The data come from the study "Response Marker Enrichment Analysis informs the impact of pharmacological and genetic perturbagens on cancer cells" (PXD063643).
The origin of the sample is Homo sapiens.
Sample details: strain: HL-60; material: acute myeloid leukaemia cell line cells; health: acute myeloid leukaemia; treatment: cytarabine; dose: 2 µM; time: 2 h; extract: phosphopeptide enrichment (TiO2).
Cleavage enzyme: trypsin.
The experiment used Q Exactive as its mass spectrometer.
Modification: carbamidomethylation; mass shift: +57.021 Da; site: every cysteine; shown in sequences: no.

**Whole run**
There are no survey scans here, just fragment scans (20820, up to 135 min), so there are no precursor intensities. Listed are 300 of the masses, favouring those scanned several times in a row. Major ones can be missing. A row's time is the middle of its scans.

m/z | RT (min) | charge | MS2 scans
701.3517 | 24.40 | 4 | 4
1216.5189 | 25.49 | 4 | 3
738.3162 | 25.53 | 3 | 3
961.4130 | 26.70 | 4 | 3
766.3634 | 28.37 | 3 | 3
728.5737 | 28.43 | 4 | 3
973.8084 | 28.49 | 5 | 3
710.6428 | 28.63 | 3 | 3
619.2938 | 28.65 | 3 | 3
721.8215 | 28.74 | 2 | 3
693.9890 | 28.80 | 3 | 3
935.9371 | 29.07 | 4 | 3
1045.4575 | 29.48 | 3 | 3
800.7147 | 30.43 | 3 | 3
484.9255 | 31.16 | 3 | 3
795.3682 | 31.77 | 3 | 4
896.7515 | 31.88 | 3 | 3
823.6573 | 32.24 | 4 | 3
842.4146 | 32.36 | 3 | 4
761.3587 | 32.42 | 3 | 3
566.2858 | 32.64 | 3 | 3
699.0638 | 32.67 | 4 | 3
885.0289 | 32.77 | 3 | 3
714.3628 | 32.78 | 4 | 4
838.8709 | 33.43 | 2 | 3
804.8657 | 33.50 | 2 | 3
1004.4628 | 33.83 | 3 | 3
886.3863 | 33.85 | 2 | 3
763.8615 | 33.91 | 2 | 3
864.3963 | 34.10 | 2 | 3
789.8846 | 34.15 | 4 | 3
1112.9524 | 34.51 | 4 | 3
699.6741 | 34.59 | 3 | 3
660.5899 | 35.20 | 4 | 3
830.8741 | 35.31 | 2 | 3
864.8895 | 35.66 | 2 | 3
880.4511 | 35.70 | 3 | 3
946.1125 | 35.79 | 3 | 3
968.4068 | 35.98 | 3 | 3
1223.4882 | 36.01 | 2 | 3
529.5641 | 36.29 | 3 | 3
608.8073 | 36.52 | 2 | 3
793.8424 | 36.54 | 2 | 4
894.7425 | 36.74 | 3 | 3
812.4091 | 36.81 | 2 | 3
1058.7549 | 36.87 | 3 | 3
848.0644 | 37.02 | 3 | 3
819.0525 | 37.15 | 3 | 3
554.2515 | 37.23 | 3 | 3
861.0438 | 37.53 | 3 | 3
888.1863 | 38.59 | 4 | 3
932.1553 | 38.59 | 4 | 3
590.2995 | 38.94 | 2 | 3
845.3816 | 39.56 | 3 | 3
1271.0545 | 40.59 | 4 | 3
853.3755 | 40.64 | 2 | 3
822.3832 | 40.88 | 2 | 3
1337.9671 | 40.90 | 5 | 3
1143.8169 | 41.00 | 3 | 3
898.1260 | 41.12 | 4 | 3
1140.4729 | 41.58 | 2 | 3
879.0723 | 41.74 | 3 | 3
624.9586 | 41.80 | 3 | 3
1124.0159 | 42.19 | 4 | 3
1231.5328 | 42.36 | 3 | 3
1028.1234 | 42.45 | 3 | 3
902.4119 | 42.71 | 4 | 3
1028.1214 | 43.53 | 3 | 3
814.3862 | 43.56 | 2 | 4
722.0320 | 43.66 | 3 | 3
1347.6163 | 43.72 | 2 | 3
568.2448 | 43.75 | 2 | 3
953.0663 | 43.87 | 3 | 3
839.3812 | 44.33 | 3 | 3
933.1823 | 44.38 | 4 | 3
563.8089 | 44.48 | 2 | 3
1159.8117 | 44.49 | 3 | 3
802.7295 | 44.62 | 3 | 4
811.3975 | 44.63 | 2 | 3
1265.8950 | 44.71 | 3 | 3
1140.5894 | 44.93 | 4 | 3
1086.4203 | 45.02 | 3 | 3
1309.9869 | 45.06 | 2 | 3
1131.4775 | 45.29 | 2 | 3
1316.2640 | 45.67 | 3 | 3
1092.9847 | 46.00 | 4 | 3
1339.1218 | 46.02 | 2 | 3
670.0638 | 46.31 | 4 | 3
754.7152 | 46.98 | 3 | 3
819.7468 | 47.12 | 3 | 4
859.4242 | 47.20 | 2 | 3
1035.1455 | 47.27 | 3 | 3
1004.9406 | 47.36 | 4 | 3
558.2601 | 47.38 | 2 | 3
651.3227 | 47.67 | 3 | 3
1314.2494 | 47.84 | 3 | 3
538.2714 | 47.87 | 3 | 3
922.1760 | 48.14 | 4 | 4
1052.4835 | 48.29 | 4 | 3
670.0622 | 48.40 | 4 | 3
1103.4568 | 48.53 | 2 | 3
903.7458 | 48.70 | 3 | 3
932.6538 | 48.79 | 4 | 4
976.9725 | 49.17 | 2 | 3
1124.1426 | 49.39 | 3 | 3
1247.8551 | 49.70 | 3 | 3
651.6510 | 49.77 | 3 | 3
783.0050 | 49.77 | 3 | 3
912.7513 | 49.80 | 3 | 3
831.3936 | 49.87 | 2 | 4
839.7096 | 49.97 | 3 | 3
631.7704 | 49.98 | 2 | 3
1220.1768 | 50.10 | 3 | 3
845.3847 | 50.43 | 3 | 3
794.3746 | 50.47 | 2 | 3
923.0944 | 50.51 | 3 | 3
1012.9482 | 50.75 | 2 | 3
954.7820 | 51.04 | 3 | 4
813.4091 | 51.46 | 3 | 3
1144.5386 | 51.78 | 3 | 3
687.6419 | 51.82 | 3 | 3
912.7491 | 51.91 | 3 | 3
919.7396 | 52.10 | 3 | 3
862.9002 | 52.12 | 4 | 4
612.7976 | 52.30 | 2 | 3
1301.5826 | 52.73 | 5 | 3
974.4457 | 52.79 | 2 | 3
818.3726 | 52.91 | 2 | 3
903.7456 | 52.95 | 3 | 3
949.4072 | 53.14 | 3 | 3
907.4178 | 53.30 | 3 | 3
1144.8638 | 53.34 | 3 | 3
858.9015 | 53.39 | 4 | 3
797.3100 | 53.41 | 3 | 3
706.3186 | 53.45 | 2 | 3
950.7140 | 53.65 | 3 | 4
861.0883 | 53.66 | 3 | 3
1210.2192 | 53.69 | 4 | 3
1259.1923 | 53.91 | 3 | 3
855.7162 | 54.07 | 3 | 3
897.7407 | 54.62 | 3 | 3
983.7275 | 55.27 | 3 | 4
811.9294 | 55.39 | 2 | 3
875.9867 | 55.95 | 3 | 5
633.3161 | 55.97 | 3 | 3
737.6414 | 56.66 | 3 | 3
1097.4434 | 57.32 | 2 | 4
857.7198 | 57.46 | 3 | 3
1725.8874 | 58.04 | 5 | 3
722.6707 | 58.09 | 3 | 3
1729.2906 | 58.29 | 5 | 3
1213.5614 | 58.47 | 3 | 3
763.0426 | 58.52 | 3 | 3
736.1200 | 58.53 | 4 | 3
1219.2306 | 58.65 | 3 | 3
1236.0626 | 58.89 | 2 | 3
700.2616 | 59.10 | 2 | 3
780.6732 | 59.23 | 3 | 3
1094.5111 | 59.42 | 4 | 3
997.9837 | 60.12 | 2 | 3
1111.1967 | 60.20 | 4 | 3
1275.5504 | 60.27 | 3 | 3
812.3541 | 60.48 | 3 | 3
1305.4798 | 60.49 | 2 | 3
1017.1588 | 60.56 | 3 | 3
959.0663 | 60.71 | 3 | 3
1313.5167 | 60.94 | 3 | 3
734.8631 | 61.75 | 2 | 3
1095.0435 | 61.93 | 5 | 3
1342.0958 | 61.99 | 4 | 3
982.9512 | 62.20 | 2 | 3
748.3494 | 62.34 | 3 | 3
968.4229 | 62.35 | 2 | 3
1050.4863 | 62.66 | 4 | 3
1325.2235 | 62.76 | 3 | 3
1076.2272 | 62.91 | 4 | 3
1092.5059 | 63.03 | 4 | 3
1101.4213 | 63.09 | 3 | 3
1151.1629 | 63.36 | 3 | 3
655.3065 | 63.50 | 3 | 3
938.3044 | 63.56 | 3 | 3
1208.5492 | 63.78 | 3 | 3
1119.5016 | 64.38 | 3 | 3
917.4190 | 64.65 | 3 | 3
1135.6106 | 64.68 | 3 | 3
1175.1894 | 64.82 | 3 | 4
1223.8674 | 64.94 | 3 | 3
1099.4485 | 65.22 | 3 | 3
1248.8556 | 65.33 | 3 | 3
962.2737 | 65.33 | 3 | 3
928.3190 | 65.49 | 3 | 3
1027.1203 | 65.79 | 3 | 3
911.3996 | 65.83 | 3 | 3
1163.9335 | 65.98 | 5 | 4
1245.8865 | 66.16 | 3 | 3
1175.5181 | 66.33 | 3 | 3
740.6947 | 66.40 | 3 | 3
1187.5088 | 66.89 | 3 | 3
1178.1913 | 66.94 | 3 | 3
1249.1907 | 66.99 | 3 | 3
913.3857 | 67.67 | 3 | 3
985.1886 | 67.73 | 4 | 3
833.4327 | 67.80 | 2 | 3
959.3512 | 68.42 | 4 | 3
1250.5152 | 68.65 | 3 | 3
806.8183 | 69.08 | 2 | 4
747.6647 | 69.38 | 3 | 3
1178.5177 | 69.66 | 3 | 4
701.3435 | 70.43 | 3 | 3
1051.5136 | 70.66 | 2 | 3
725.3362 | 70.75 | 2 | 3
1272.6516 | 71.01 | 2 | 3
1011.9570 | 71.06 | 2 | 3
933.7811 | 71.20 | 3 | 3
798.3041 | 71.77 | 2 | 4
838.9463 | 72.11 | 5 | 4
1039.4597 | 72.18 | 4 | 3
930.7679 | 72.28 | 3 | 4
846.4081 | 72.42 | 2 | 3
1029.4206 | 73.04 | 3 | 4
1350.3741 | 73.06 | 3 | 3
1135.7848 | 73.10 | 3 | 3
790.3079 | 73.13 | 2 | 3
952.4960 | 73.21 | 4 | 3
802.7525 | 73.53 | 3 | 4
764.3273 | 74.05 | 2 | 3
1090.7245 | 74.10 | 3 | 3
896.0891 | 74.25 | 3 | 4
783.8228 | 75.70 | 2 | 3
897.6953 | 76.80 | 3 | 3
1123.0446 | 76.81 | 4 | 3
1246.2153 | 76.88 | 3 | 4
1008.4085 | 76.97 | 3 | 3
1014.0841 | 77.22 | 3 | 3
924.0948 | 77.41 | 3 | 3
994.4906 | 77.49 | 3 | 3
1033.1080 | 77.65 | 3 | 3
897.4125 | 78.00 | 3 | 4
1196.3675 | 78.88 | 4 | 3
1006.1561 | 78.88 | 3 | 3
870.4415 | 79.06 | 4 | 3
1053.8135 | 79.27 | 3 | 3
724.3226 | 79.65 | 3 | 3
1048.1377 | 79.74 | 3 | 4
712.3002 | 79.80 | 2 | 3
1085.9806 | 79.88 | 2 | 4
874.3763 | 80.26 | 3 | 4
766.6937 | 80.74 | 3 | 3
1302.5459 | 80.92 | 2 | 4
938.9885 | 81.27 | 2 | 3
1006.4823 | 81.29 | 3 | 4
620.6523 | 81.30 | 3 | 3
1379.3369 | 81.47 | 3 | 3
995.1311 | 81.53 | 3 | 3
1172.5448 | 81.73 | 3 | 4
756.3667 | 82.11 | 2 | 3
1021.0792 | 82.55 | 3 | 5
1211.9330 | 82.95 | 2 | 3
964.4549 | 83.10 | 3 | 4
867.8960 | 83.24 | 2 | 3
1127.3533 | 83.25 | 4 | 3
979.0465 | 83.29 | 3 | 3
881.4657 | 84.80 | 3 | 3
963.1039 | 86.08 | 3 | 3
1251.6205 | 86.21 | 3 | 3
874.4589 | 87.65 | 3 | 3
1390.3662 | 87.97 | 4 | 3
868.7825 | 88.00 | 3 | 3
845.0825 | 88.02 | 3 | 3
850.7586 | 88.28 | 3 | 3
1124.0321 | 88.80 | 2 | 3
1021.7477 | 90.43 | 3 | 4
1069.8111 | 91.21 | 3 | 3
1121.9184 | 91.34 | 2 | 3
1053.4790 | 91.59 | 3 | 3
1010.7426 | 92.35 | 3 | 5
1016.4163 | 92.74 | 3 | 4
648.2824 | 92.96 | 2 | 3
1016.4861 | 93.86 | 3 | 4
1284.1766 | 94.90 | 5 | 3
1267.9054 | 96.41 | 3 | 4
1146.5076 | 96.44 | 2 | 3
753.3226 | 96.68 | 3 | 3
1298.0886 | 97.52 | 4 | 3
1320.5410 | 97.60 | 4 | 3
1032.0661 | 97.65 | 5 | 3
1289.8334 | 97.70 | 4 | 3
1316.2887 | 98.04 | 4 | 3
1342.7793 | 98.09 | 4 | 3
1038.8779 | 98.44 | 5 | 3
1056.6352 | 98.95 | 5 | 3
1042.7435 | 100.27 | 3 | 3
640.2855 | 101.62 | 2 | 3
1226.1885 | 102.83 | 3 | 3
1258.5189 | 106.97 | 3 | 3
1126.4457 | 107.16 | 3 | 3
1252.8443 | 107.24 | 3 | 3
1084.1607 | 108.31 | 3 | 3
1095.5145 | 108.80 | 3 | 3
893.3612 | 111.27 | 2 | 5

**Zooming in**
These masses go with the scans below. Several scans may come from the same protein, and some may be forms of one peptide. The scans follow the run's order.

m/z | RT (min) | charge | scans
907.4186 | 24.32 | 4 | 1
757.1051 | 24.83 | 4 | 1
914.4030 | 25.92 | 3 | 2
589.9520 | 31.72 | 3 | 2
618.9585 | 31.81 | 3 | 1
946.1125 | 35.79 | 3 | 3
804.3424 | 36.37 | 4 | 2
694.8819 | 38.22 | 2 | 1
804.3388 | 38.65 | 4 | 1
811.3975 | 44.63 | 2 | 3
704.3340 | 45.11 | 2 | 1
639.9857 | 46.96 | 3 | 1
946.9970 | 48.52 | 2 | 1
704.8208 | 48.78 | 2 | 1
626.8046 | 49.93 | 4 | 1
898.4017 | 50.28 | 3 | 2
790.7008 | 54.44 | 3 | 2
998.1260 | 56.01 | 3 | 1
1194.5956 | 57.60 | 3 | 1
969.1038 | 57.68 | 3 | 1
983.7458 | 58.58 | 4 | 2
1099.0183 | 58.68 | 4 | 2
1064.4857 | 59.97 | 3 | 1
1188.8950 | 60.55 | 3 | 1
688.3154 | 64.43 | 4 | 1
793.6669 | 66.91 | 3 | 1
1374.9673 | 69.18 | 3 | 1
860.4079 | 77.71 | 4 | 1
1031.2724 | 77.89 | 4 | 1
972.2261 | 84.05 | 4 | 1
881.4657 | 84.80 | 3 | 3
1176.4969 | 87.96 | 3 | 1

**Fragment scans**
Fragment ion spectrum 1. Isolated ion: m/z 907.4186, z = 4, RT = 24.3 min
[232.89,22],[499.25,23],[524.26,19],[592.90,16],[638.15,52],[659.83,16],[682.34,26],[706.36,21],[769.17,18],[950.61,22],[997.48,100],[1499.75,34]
Possible peptides:
  IWDPTPSHT[Phospho]PAGAATPGRGDTPGHATPGHGGATSSAR, 15%
  IWDPT[Phospho]PSHTPAGAATPGRGDTPGHATPGHGGATSSAR, 15%
  IWDPTPSHTPAGAAT[Phospho]PGRGDTPGHATPGHGGATSSAR, 10%
  IWDPTPSHTPAGAATPGRGDT[Phospho]PGHATPGHGGATSSAR, 10%
  something else, 50%
Positional isomers that this scan does not fully resolve.
Annotated peaks under the best match: 706.36: y8, 997.48: y11, 682.34: y15++

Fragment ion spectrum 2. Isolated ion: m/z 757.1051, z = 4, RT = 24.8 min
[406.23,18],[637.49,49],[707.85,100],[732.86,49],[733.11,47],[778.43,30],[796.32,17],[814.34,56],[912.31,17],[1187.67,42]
Possible peptides:
  ES[Phospho]RQESDPEDDDVKKPALQSSVVATSK, 40%
  ESRQES[Phospho]DPEDDDVKKPALQSSVVATSK, 20%
  something else, 40%
Positional isomers that this scan does not fully resolve.
Annotated peaks under the best match: 406.23: y4, 778.43: y8, 1187.67: y12, 912.31: b7, 814.34: b7-H3PO4

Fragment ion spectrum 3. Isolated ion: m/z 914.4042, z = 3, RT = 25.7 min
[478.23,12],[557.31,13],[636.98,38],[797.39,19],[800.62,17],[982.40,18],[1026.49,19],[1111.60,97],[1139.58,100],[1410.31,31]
Possible peptides:
  ATASPRPSSGNIPSS[Phospho]PTASGGGS[Phospho]PTSPR, 35%
  ATASPRPSSGNIPS[Phospho]SPTASGGGS[Phospho]PTSPR, 10%
  something else, 55%
Positional isomers that this scan does not fully resolve.
Annotated peaks under the best match: 557.31: y5, 982.40: y10, 1026.49: b11, 1139.58: b12, 797.39: y9-H3PO4, 478.23: y11-H3PO4++

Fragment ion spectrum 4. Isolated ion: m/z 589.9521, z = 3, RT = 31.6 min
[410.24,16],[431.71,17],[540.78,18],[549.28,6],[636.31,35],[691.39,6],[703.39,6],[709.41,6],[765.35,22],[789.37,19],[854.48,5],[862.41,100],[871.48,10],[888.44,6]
Possible peptides:
  ARS[Phospho]LPTTVPESPNYR, 80%
  ARSLPT[Phospho]TVPESPNYR, 5%
Positional isomers that this scan does not fully resolve.
Annotated peaks under the best match: 549.28: y4, 636.31: y5, 765.35: y6, 862.41: y7, 431.71: y7++, 410.24: b4-H3PO4, 709.41: b7-H3PO4, 789.37: b7-H2O, 888.44: b8-H2O

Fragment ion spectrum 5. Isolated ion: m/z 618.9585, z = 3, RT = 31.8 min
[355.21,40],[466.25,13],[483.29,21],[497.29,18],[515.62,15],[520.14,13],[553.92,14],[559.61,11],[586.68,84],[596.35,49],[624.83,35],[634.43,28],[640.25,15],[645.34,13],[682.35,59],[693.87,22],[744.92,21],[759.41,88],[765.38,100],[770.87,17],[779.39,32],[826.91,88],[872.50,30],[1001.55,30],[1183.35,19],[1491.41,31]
Possible peptides:
  NLSDS[Phospho]EKELYIQHAK, 60%
  NLS[Phospho]DSEKELYIQHAK, 40%
Positional isomers that this scan does not fully resolve.
Annotated peaks under the best match: 355.21: y3, 596.35: y5, 759.41: y6, 872.50: y7, 1001.55: y8, 770.87: y12++, 466.25: y4-NH3, 765.38: y13-H3PO4++

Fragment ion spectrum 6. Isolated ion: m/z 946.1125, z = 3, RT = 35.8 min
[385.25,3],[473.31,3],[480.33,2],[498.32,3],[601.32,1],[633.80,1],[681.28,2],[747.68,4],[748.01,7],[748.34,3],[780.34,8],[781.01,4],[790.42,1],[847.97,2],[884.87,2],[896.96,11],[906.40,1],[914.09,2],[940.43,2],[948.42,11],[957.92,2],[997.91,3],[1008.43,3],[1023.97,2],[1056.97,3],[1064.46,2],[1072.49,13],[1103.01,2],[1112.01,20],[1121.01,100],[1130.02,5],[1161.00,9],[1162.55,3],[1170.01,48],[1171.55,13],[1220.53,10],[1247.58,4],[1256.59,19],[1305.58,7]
Possible peptides:
  LLGLTPPEGGAGDRSEEEASS[Phospho]TEKPTK, 35%
  LLGLTPPEGGAGDRSEEEAS[Phospho]STEKPTK, 20%
  LLGLTPPEGGAGDRSEEEASST[Phospho]EKPTK, 20%
  LLGLTPPEGGAGDRS[Phospho]EEEASSTEKPTK, 10%
  something else, 15%
Positional isomers that this scan does not fully resolve.
Annotated peaks under the best match: 473.31: y4, 1008.43: y19++, 1170.01: y22++, 1220.53: y23++, 1305.58: y25++, 1023.97: y20-H3PO4++, 1072.49: y21-H3PO4++, 1121.01: y22-H3PO4++, 1161.00: y22-H2O++, 1171.55: y23-H3PO4++, 1256.59: y25-H3PO4++

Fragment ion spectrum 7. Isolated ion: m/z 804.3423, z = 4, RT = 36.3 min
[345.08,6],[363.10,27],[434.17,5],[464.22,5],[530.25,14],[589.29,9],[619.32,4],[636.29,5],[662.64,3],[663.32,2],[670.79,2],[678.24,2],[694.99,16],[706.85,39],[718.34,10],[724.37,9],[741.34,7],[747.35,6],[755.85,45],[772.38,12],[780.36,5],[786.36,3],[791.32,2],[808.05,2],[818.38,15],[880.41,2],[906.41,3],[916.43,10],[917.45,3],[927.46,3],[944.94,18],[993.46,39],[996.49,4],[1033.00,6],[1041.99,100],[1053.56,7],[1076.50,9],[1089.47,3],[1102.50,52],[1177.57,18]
Possible peptides:
  CSDVSELSSS[Phospho]PPGPYHQEPYVCKPEER, 85%
  CSDVSELS[Phospho]SSPPGPYHQEPYVCKPEER, 5%
Positional isomers that this scan does not fully resolve.
Annotated peaks under the best match: 530.25: y4, 818.38: y6, 917.45: y7, 1177.57: y9, 589.29: y9++, 786.36: y12++, 916.43: y14++, 944.94: y15++, 993.46: y16++, 662.64: y16+++, 1041.99: y17++, 694.99: y17+++, 363.10: b3, 678.24: b6, 791.32: b7, 1033.00: y17-H2O++, 1076.50: y18-H3PO4++, 345.08: b3-H2O

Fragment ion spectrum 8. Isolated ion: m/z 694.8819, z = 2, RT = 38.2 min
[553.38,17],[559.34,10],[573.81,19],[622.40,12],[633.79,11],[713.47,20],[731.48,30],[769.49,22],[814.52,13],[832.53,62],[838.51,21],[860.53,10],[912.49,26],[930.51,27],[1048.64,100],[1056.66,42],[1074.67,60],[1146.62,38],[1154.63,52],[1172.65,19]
Possible peptides:
  NKPLS[Phospho]PIKLTPT, 99%
Annotated peaks: 559.34: y5, 769.49: y7, 1146.62: y10, 573.81: y10++, 1172.65: b10, 838.51: y8-H3PO4, 1048.64: y10-H3PO4, 860.53: b8-H3PO4, 1074.67: b10-H3PO4, 1154.63: b10-H2O

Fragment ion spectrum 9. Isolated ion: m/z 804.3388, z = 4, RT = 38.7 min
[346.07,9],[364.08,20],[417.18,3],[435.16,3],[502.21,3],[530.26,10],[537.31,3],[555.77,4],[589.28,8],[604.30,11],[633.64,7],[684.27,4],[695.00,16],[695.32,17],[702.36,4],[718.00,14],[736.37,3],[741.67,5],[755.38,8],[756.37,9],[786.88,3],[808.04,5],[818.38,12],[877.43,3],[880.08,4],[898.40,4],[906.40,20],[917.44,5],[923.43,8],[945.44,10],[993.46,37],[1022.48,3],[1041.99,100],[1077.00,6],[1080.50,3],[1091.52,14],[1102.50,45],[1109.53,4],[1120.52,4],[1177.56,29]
Possible peptides:
  CSDVSELSSS[Phospho]PPGPYHQEPYVCKPEER, 30%
  CSDVS[Phospho]ELSSSPPGPYHQEPYVCKPEER, 20%
  CS[Phospho]DVSELSSSPPGPYHQEPYVCKPEER, 15%
  CSDVSELS[Phospho]SSPPGPYHQEPYVCKPEER, 15%
  something else, 20%
Positional isomers that this scan does not fully resolve.
Annotated peaks under the best match: 530.26: y4, 818.38: y6, 917.44: y7, 1080.50: y8, 1177.56: y9, 589.28: y9++, 993.46: y16++, 1041.99: y17++, 695.00: y17+++

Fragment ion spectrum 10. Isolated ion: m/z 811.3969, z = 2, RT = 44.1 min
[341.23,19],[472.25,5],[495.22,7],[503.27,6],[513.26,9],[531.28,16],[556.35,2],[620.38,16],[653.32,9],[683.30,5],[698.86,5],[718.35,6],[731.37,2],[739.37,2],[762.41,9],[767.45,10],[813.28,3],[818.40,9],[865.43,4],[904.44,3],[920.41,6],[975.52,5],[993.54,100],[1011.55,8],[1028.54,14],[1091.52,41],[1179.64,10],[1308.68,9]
Possible peptides:
  SKESVPEFPLS[Phospho]PPK, 90%
Annotated peaks: 718.35: y6, 865.43: y7, 1091.52: y9, 531.28: b5, 904.44: b8, 620.38: y6-H3PO4, 767.45: y7-H3PO4, 993.54: y9-H3PO4, 1179.64: y11-H3PO4, 1308.68: y12-H3PO4, 513.26: b5-H2O, 739.37: b7-H2O, 762.41: precursor-H3PO4++

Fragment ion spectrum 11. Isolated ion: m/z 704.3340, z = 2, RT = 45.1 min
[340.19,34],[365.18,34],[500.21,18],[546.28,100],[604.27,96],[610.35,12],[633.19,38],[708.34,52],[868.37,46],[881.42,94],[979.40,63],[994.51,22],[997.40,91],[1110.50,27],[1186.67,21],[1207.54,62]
Possible peptides:
  SIPLECPLSS[Phospho]PK, 70%
  SIPLECPLS[Phospho]SPK, 20%
Positional isomers that this scan does not fully resolve.
Annotated peaks under the best match: 708.34: y6, 868.37: y7, 997.40: y8, 1110.50: y9, 1207.54: y10, 604.27: y10++, 610.35: y6-H3PO4, 979.40: y8-H2O, 340.19: internal PLE

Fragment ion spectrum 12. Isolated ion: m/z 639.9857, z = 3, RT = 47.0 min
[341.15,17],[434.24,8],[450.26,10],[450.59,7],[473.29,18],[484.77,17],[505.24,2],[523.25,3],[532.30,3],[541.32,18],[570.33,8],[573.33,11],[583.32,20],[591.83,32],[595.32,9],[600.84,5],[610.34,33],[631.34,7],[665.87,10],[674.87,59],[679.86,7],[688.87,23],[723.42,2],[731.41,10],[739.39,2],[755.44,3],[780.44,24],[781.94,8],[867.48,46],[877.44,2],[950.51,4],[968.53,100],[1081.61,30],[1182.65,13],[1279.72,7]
Possible peptides:
  EQTLS[Phospho]PTITSGLHNIAR, 99%
Annotated peaks: 473.29: y4, 610.34: y5, 723.42: y6, 780.44: y7, 867.48: y8, 434.24: y8++, 968.53: y9, 484.77: y9++, 1081.61: y10, 541.32: y10++, 1182.65: y11, 591.83: y11++, 1279.72: y12, 950.51: y9-H2O, 532.30: y10-H2O++, 583.32: y11-NH3++, 674.87: y13-H3PO4++, 731.41: y14-H3PO4++, 781.94: y15-H3PO4++, 341.15: b3-H2O

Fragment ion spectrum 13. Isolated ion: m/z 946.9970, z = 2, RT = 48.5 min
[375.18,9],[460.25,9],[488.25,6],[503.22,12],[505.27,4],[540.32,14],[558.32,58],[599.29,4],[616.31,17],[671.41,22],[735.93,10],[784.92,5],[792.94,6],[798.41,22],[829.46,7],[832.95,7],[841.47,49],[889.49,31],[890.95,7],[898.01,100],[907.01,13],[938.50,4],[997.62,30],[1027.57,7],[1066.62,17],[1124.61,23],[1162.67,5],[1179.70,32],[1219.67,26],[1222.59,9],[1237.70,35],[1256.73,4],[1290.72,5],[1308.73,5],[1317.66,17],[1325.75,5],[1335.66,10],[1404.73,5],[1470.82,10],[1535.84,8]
Possible peptides:
  IPNYQLS[Phospho]PTKLPSINK, 98%
Annotated peaks: 558.32: y5, 671.41: y6, 997.62: y9, 784.92: y13++, 488.25: b4, 616.31: b5, 1222.59: b10, 1335.66: b11, 540.32: y5-H2O, 1066.62: y10-H3PO4, 1179.70: y11-H3PO4, 1470.82: y13-H3PO4, 735.93: y13-H3PO4++, 792.94: y14-H3PO4++, 841.47: y15-H3PO4++, 599.29: b5-NH3, 798.41: b7-H3PO4, 1124.61: b10-H3PO4, 1237.70: b11-H3PO4, 1317.66: b11-H2O, 898.01: precursor-H3PO4++, 938.50: precursor-NH3++, 503.22: internal PNYQ

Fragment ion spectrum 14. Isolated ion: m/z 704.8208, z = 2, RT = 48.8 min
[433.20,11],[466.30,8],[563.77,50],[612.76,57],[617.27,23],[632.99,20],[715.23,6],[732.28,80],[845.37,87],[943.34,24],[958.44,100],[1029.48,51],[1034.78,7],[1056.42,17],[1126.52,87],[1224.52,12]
Possible peptides:
  ALPALLDS[Phospho]DEER, 99%
Annotated peaks: 433.20: y3, 715.23: y5, 943.34: y7, 1056.42: y8, 1224.52: y10, 612.76: y10++, 466.30: b5, 732.28: y6-H3PO4, 845.37: y7-H3PO4, 1029.48: y9-H3PO4, 563.77: y10-H3PO4++

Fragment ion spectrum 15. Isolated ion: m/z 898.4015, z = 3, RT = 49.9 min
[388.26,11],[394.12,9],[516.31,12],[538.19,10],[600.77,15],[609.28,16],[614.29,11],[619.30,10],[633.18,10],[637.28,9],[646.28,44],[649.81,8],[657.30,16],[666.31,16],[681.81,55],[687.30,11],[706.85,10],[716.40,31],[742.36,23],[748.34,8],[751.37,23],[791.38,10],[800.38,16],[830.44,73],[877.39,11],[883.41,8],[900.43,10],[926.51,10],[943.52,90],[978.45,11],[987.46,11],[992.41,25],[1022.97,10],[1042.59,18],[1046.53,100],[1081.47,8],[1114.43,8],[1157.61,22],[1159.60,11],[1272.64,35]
Possible peptides:
  S[Phospho]SKSAEDLTDGSYDDVLNAEQLQK, 30%
  SSKS[Phospho]AEDLTDGSYDDVLNAEQLQK, 30%
  SS[Phospho]KSAEDLTDGSYDDVLNAEQLQK, 25%
Positional isomers that this scan does not fully resolve.
Annotated peaks under the best match: 516.31: y4, 716.40: y6, 830.44: y7, 943.52: y8, 1042.59: y9, 1157.61: y10, 1272.64: y11, 1114.43: b10, 926.51: y8-NH3, 687.30: b7-H3PO4, 800.38: b8-H3PO4, 394.12: internal YDD

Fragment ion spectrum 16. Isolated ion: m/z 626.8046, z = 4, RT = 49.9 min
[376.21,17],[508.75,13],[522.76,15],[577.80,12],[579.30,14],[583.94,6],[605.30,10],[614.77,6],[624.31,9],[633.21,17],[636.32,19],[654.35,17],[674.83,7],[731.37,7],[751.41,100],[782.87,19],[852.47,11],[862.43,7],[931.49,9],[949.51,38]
Possible peptides:
  KGS[Phospho]KVGDFGDAINWPTPGEIAHK, 90%
Annotated peaks: 654.35: y6, 751.41: y7, 376.21: y7++, 852.47: y8, 949.51: y9, 931.49: y9-H2O, 522.76: b11-H3PO4++, 579.30: b12-H3PO4++, 636.32: b13-H3PO4++, 605.30: internal PGEIAH

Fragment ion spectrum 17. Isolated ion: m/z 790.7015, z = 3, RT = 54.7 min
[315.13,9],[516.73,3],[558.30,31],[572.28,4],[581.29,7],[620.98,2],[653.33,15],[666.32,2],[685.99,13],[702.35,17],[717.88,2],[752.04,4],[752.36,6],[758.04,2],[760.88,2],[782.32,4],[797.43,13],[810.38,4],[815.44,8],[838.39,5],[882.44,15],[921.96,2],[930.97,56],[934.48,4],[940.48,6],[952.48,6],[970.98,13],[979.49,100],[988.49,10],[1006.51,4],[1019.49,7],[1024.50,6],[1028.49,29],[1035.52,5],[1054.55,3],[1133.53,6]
Possible peptides:
  QDAPPWGSGVELTHLGS[Phospho]PSAQR, 85%
  something else, 15%
Annotated peaks: 558.30: y5, 782.32: y7, 516.73: y9++, 1133.53: y10, 838.39: y16++, 1028.49: y19++, 685.99: y19+++, 315.13: b3, 797.43: y8-H3PO4, 934.48: y9-H3PO4, 1035.52: y10-H3PO4, 760.88: y15-H3PO4++, 882.44: y17-H3PO4++, 930.97: y18-H3PO4++, 979.49: y19-H3PO4++, 1019.49: y19-H2O++, 758.04: precursor-H3PO4+++

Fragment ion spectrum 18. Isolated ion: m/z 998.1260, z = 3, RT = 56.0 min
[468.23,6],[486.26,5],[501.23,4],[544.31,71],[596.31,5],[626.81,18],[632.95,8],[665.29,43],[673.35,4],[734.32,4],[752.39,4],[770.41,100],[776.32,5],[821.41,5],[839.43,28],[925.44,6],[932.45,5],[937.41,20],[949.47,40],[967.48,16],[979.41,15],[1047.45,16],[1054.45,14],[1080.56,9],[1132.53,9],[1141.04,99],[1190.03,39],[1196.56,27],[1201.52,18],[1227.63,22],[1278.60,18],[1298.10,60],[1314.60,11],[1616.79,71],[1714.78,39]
Possible peptides:
  LSVGEQPDVTHDPYEFLQS[Phospho]PEPAASAK, 90%
Annotated peaks: 544.31: y6, 673.35: y7, 770.41: y8, 937.41: y9, 1714.78: y15, 1190.03: y21++, 486.26: b5, 1278.60: b12, 752.39: y8-H2O, 839.43: y9-H3PO4, 967.48: y10-H3PO4, 1047.45: y10-H2O, 1227.63: y12-H3PO4, 1616.79: y15-H3PO4, 1141.04: y21-H3PO4++, 1298.10: y24-H3PO4++, 596.31: b6-H2O, 665.29: internal PDVTHD

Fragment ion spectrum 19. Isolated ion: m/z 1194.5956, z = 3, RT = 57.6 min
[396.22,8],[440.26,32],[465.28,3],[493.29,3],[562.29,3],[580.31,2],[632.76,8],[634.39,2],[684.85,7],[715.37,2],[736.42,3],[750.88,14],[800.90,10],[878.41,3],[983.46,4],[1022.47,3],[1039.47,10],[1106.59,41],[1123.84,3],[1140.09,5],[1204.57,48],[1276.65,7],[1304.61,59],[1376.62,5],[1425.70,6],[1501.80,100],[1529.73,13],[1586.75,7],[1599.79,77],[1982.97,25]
Possible peptides:
  VSGEEELHTGPPAPQGPLSVPQGLPTQSLAS[Phospho]PPAR, 50%
  VSGEEELHTGPPAPQGPLSVPQGLPTQS[Phospho]LASPPAR, 10%
  something else, 40%
Positional isomers that this scan does not fully resolve.
Annotated peaks under the best match: 440.26: y4, 878.41: y8, 1204.57: y11, 1599.79: y15, 1039.47: b10, 1304.61: b13, 1529.73: b15, 1586.75: b16, 1982.97: b20, 1106.59: y11-H3PO4, 1501.80: y15-H3PO4, 983.46: b20-NH3++, 580.31: internal PQGPLS

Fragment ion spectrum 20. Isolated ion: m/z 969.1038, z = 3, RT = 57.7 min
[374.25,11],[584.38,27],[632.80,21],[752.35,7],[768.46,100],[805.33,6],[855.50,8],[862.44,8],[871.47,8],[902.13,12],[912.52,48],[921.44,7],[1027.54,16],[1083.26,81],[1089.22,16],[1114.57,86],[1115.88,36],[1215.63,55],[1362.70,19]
Possible peptides:
  M[Oxidation]QNNSS[Phospho]PSISPNTSFTSDGSPSPLGGIK via the M+2 peak, 35%
  M[Oxidation]QNNSSPSIS[Phospho]PNTSFTSDGSPSPLGGIK via the M+2 peak, 30%
  M[Oxidation]QNNS[Phospho]SPSISPNTSFTSDGSPSPLGGIK via the M+2 peak, 10%
  M[Oxidation]QNNSSPS[Phospho]ISPNTSFTSDGSPSPLGGIK via the M+2 peak, 10%
  something else, 15%
Positional isomers that this scan does not fully resolve.
Annotated peaks under the best match: 584.38: y6, 768.46: y8, 855.50: y9, 912.52: y10, 1027.54: y11, 1114.57: y12, 1215.63: y13, 1362.70: y14

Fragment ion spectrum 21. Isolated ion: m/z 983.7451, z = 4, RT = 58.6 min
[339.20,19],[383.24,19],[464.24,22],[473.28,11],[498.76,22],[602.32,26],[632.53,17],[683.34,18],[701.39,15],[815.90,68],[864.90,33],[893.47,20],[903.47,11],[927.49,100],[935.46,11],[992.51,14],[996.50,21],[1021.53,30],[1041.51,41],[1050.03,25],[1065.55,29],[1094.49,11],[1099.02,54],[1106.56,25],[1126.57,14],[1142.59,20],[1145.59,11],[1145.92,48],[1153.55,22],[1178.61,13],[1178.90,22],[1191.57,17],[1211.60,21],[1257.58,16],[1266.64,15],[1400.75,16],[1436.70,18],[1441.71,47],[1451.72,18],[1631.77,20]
Possible peptides:
  TAPLPPASQTTPLQM[Oxidation]ALNGKPAPPPQSQS[Phospho]PEVEQLGR via the M+2 peak, 70%
  TAPLPPASQTTPLQM[Oxidation]ALN[Deamidated]GKPAPPPQS[Phospho]QSPEVEQLGR via the M+1 peak, 20%
Annotated peaks under the best match: 473.28: y4, 602.32: y5, 701.39: y6, 927.49: y8, 464.24: y8++, 1094.49: y9, 1631.77: y14, 864.90: y15++, 1041.51: y19++, 383.24: b4, 1065.55: b11, 996.50: y9-H3PO4, 498.76: y9-H3PO4++, 1211.60: y11-H3PO4, 1436.70: y13-H3PO4, 815.90: y15-H3PO4++, 992.51: y19-H3PO4++, 1145.59: b12-NH3, 339.20: internal PLQ

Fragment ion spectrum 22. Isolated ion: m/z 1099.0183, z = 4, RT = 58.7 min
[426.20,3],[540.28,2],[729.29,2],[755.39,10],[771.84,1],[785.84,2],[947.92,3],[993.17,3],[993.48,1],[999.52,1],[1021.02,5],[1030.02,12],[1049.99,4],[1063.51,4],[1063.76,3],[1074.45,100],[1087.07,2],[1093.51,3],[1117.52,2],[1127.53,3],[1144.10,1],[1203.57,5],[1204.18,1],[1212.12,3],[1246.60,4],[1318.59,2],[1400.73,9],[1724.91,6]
Possible peptides:
  TGSSLLKEEEEDGQEGS[Phospho]IHNLPLVTSQRPFYDGPMPTPR via the M+1 peak, 45%
  something else, 55%
Annotated peaks: 755.39: y7, 1030.02: y18++, 1212.12: y21++, 1203.57: b11, 1318.59: b12, 1021.02: y18-H2O++

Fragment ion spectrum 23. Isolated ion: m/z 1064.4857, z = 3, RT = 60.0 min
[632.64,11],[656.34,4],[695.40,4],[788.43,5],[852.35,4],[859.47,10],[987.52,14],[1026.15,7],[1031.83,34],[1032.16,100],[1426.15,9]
Possible peptides:
  RIEEFLAQFQSLDETKEEEDAS[Phospho]GSQPK, 20%
  RIEEFLAQFQSLDETKEEEDASGS[Phospho]QPK, 20%
  RIEEFLAQFQS[Phospho]LDETKEEEDASGSQPK, 10%
  RIEEFLAQFQSLDET[Phospho]KEEEDASGSQPK, 5%
  something else, 45%
Positional isomers that this scan does not fully resolve.
Annotated peaks under the best match: 788.43: b6, 859.47: b7, 987.52: b8, 656.34: y7-H3PO4, 1031.83: precursor-H3PO4+++, 1032.16: precursor-H3PO4+++ iso1

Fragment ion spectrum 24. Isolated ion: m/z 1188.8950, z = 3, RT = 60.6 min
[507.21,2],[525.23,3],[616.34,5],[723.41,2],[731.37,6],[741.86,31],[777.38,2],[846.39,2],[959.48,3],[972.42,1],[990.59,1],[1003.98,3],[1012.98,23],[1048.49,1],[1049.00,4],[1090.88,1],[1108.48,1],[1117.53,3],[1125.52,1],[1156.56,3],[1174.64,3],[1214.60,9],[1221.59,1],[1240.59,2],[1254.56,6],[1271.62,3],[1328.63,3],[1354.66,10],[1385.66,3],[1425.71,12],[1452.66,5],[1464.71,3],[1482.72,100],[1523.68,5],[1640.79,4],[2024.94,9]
Possible peptides: no reliable match

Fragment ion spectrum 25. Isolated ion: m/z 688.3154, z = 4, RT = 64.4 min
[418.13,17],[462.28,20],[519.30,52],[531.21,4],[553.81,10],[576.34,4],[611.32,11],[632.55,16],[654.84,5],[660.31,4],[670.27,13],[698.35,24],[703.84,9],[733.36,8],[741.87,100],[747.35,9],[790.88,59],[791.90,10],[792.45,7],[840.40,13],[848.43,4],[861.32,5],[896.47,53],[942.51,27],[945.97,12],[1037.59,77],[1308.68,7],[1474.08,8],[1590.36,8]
Possible peptides:
  [Acetyl]-MEDLDQSPLVSSSDS[Phospho]PPRPQPAFK, 90%
Annotated peaks: 462.28: y4, 1037.59: y9, 519.30: y9++, 660.31: y11++, 747.35: y13++, 840.40: y15++, 418.13: b3, 531.21: b4, 861.32: b7, 553.81: y10-H3PO4++, 611.32: y11-H3PO4++, 1308.68: y12-H3PO4, 654.84: y12-H3PO4++, 698.35: y13-H3PO4++, 741.87: y14-H3PO4++, 896.47: y17-H3PO4++

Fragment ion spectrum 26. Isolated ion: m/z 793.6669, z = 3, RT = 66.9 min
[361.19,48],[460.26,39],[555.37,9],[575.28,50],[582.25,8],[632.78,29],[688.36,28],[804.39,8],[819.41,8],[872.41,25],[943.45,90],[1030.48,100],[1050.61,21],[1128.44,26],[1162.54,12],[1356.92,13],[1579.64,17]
Possible peptides:
  SQSSSLLDMGNMSAS[Phospho]DLDVADR, 90%
Annotated peaks: 361.19: y3, 460.26: y4, 575.28: y5, 688.36: y6, 1128.44: y10, 872.41: y8-H3PO4, 943.45: y9-H3PO4, 1030.48: y10-H3PO4

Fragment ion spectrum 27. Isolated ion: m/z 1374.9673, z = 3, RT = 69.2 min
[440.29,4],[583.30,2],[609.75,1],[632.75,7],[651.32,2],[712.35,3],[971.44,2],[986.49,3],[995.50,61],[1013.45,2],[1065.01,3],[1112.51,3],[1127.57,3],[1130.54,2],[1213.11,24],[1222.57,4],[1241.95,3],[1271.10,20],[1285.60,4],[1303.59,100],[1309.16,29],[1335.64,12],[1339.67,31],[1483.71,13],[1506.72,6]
Possible peptides:
  S[Phospho]VVSDLEADDVKGSVPLSSS[Phospho]PPATHFPDETEITNPVPK via the M+1 peak, 20%
  SVVS[Phospho]DLEADDVKGSVPLSSS[Phospho]PPATHFPDETEITNPVPK via the M+1 peak, 15%
  S[Phospho]VVSDLEADDVKGSVPLS[Phospho]SSPPATHFPDETEITNPVPK via the M+1 peak, 5%
  something else, 60%
Positional isomers that this scan does not fully resolve.
Annotated peaks under the best match: 440.29: y4, 1339.67: y12, 995.50: y18++, 1222.57: y22++, 1271.10: y23++, 986.49: y18-H2O++, 712.35: b7-H3PO4, 1013.45: b10-H3PO4, 1112.51: b11-H3PO4, 1483.71: b15-H3PO4, 651.32: internal PPATHF

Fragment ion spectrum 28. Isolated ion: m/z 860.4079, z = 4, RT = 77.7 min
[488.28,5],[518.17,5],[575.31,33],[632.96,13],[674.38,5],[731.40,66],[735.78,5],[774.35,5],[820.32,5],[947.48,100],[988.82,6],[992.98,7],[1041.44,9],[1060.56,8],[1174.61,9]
Possible peptides:
  S[Phospho]LEQYDQVLDGAHGASLTDLANLSEGVSLAER, 20%
  SLEQYDQVLDGAHGAS[Phospho]LTDLANLSEGVSLAER, 15%
  SLEQYDQVLDGAHGASLT[Phospho]DLANLSEGVSLAER, 10%
  SLEQY[Phospho]DQVLDGAHGASLTDLANLSEGVSLAER, 10%
  something else, 45%
Positional isomers that this scan does not fully resolve.
Annotated peaks under the best match: 488.28: y4, 575.31: y5, 674.38: y6, 731.40: y7, 947.48: y9, 1060.56: y10, 1174.61: y11

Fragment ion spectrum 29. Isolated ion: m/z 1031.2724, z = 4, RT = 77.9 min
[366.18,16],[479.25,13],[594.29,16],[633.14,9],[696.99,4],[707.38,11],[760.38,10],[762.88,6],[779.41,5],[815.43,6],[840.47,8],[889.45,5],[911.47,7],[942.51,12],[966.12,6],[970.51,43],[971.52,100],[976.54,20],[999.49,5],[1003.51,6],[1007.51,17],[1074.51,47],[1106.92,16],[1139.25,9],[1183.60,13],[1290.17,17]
Possible peptides:
  DIHLDLPSNNNLVSKDTEEPLPVKESDQTLAALLS[Phospho]PK via the M+1 peak, 30%
  DIHLDLPSNNNLVSKDTEEPLPVKESDQ[Deamidated]TLAALLS[Phospho]PK, 20%
  something else, 50%
A deamidated peptide is hard to tell from a heavier isotope of the unmodified one.
Annotated peaks under the best match: 779.41: y7, 366.18: b3, 479.25: b4, 594.29: b5, 707.38: b6, 1003.51: b18++

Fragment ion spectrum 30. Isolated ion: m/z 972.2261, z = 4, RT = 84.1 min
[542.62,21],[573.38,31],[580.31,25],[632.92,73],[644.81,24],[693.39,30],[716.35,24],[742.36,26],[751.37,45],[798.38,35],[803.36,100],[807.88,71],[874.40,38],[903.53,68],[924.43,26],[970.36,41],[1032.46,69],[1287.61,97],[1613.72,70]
Possible peptides:
  EGSAAPLPLY[Phospho]TSPSLPNITLGLPATGPSAGTAGQQDAER, 40%
  EGSAAPLPLYTS[Phospho]PSLPNITLGLPATGPSAGTAGQQDAER, 10%
  something else, 50%
Positional isomers that this scan does not fully resolve.
Annotated peaks under the best match: 803.36: y7, 874.40: y8, 1032.46: y10, 1287.61: y13, 1613.72: y17, 798.38: y17-H2O++

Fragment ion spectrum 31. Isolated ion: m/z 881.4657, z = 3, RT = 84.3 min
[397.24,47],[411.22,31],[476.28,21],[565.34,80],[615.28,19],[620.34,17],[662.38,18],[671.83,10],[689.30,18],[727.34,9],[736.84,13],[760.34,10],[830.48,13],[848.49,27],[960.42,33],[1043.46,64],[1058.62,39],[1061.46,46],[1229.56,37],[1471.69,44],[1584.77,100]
Possible peptides:
  KPS[Phospho]PAQAAETPALELPLPSVPAPAPL, 90%
Annotated peaks: 397.24: y4, 565.34: y6, 848.49: y9, 1058.62: y11, 689.30: b6, 760.34: b7, 960.42: b9, 1061.46: b10, 1229.56: b12, 615.28: b12++, 671.83: b13++, 1471.69: b14, 1584.77: b15, 830.48: y9-H2O, 1043.46: b10-H2O, 727.34: b14-H2O++, 411.22: internal PALE

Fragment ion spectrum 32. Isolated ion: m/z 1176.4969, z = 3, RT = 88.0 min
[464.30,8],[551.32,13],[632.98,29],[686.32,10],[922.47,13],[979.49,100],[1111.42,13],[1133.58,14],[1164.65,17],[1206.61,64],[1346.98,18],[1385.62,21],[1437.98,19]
Possible peptides:
  LLDTQDMENMS[Phospho]DDDGWEFVNLGDQQSFGIK, 40%
  LLDT[Phospho]QDMENMSDDDGWEFVNLGDQQSFGIK, 20%
  something else, 40%
Positional isomers that this scan does not fully resolve.
Annotated peaks under the best match: 464.30: y4, 551.32: y5, 922.47: y8, 979.49: y9, 1206.61: y11

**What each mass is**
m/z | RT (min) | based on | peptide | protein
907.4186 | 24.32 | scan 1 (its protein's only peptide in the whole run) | IWDPTPSHT[Phospho]PAGAATPGRGDTPGHATPGHGGATSSAR (only a guess) | SF3B1, if the peptide is right (rests on one peptide)
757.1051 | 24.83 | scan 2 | ES[Phospho]RQESDPEDDDVKKPALQSSVVATSK (only a guess) | PNN, if the peptide is right
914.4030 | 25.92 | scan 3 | ATASPRPSSGNIPSS[Phospho]PTASGGGS[Phospho]PTSPR (only a guess) | BIN2, if the peptide is right
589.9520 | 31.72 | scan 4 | ARS[Phospho]LPTTVPESPNYR (site uncertain) | LARP1
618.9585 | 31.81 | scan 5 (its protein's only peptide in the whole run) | NLSDS[Phospho]EKELYIQHAK (site uncertain) | TFAM (rests on one peptide)
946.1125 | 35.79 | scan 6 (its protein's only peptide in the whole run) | LLGLTPPEGGAGDRSEEEASS[Phospho]TEKPTK (site uncertain) | NOL12 (rests on one peptide)
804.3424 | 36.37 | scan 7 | CSDVSELSSS[Phospho]PPGPYHQEPYVCKPEER (site uncertain) | PRKAB1
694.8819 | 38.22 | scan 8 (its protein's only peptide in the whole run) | NKPLS[Phospho]PIKLTPT | RFC1 (rests on one peptide)
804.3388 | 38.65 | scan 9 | CSDVSELSSS[Phospho]PPGPYHQEPYVCKPEER (only a guess) | PRKAB1, if the peptide is right
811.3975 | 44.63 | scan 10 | SKESVPEFPLS[Phospho]PPK | STMN1
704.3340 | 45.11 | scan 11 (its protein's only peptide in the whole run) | SIPLECPLSS[Phospho]PK (site uncertain) | AKAP1 (rests on one peptide)
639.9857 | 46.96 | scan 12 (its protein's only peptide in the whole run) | EQTLS[Phospho]PTITSGLHNIAR | SEC31A (rests on one peptide)
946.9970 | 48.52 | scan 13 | IPNYQLS[Phospho]PTKLPSINK | NBN
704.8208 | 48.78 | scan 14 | ALPALLDS[Phospho]DEER | TMEM87A
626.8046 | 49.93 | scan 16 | KGS[Phospho]KVGDFGDAINWPTPGEIAHK | LARP1
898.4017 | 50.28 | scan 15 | S[Phospho]SKSAEDLTDGSYDDVLNAEQLQK (site uncertain) | ARMC10 (or a close relative)
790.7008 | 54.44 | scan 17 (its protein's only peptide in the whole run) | QDAPPWGSGVELTHLGS[Phospho]PSAQR | PSD4 (rests on one peptide)
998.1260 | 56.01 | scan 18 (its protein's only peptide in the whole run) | LSVGEQPDVTHDPYEFLQS[Phospho]PEPAASAK | BRD9 (rests on one peptide)
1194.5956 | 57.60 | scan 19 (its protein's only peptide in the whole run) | VSGEEELHTGPPAPQGPLSVPQGLPTQSLAS[Phospho]PPAR (only a guess) | PPP6R1, if the peptide is right (rests on one peptide)
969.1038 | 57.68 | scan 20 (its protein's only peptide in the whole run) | M[Oxidation]QNNSS[Phospho]PSISPNTSFTSDGSPSPLGGIK via the M+2 peak (site uncertain) | XRN2 (rests on one peptide)
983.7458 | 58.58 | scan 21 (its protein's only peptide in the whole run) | TAPLPPASQTTPLQM[Oxidation]ALNGKPAPPPQSQS[Phospho]PEVEQLGR via the M+2 peak (modification uncertain) | NUP98 (rests on one peptide)
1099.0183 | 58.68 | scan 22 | TGSSLLKEEEEDGQEGS[Phospho]IHNLPLVTSQRPFYDGPMPTPR via the M+1 peak (only a guess) | WDHD1, if the peptide is right
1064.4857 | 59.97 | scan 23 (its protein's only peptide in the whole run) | RIEEFLAQFQSLDETKEEEDAS[Phospho]GSQPK (only a guess) | ORC3, if the peptide is right (rests on one peptide)
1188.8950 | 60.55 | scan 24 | unknown | -
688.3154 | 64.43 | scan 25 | [Acetyl]-MEDLDQSPLVSSSDS[Phospho]PPRPQPAFK | RTN4
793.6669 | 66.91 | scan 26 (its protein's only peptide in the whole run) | SQSSSLLDMGNMSAS[Phospho]DLDVADR | EXOC1 (rests on one peptide)
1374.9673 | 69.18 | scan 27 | S[Phospho]VVSDLEADDVKGSVPLSSS[Phospho]PPATHFPDETEITNPVPK via the M+1 peak (only a guess) | TOP2A, if the peptide is right
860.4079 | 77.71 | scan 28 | S[Phospho]LEQYDQVLDGAHGASLTDLANLSEGVSLAER (only a guess) | EPS15L1, if the peptide is right
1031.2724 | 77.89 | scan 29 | DIHLDLPSNNNLVSKDTEEPLPVKESDQTLAALLS[Phospho]PK via the M+1 peak (only a guess) | SON, if the peptide is right
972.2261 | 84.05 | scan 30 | EGSAAPLPLY[Phospho]TSPSLPNITLGLPATGPSAGTAGQQDAER (only a guess) | HDAC4, if the peptide is right
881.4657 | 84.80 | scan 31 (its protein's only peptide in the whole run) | KPS[Phospho]PAQAAETPALELPLPSVPAPAPL | NELFB (rests on one peptide)
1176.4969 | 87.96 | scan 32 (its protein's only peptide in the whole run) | LLDTQDMENMS[Phospho]DDDGWEFVNLGDQQSFGIK (only a guess) | IPO5, if the peptide is right (rests on one peptide)

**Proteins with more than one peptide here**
- Scans 4 and 16: 2 peptides of La-related protein 1 (LARP1, Q6PKG0). These scans cover residues 163-185 and 764-778 of its 1096 residues.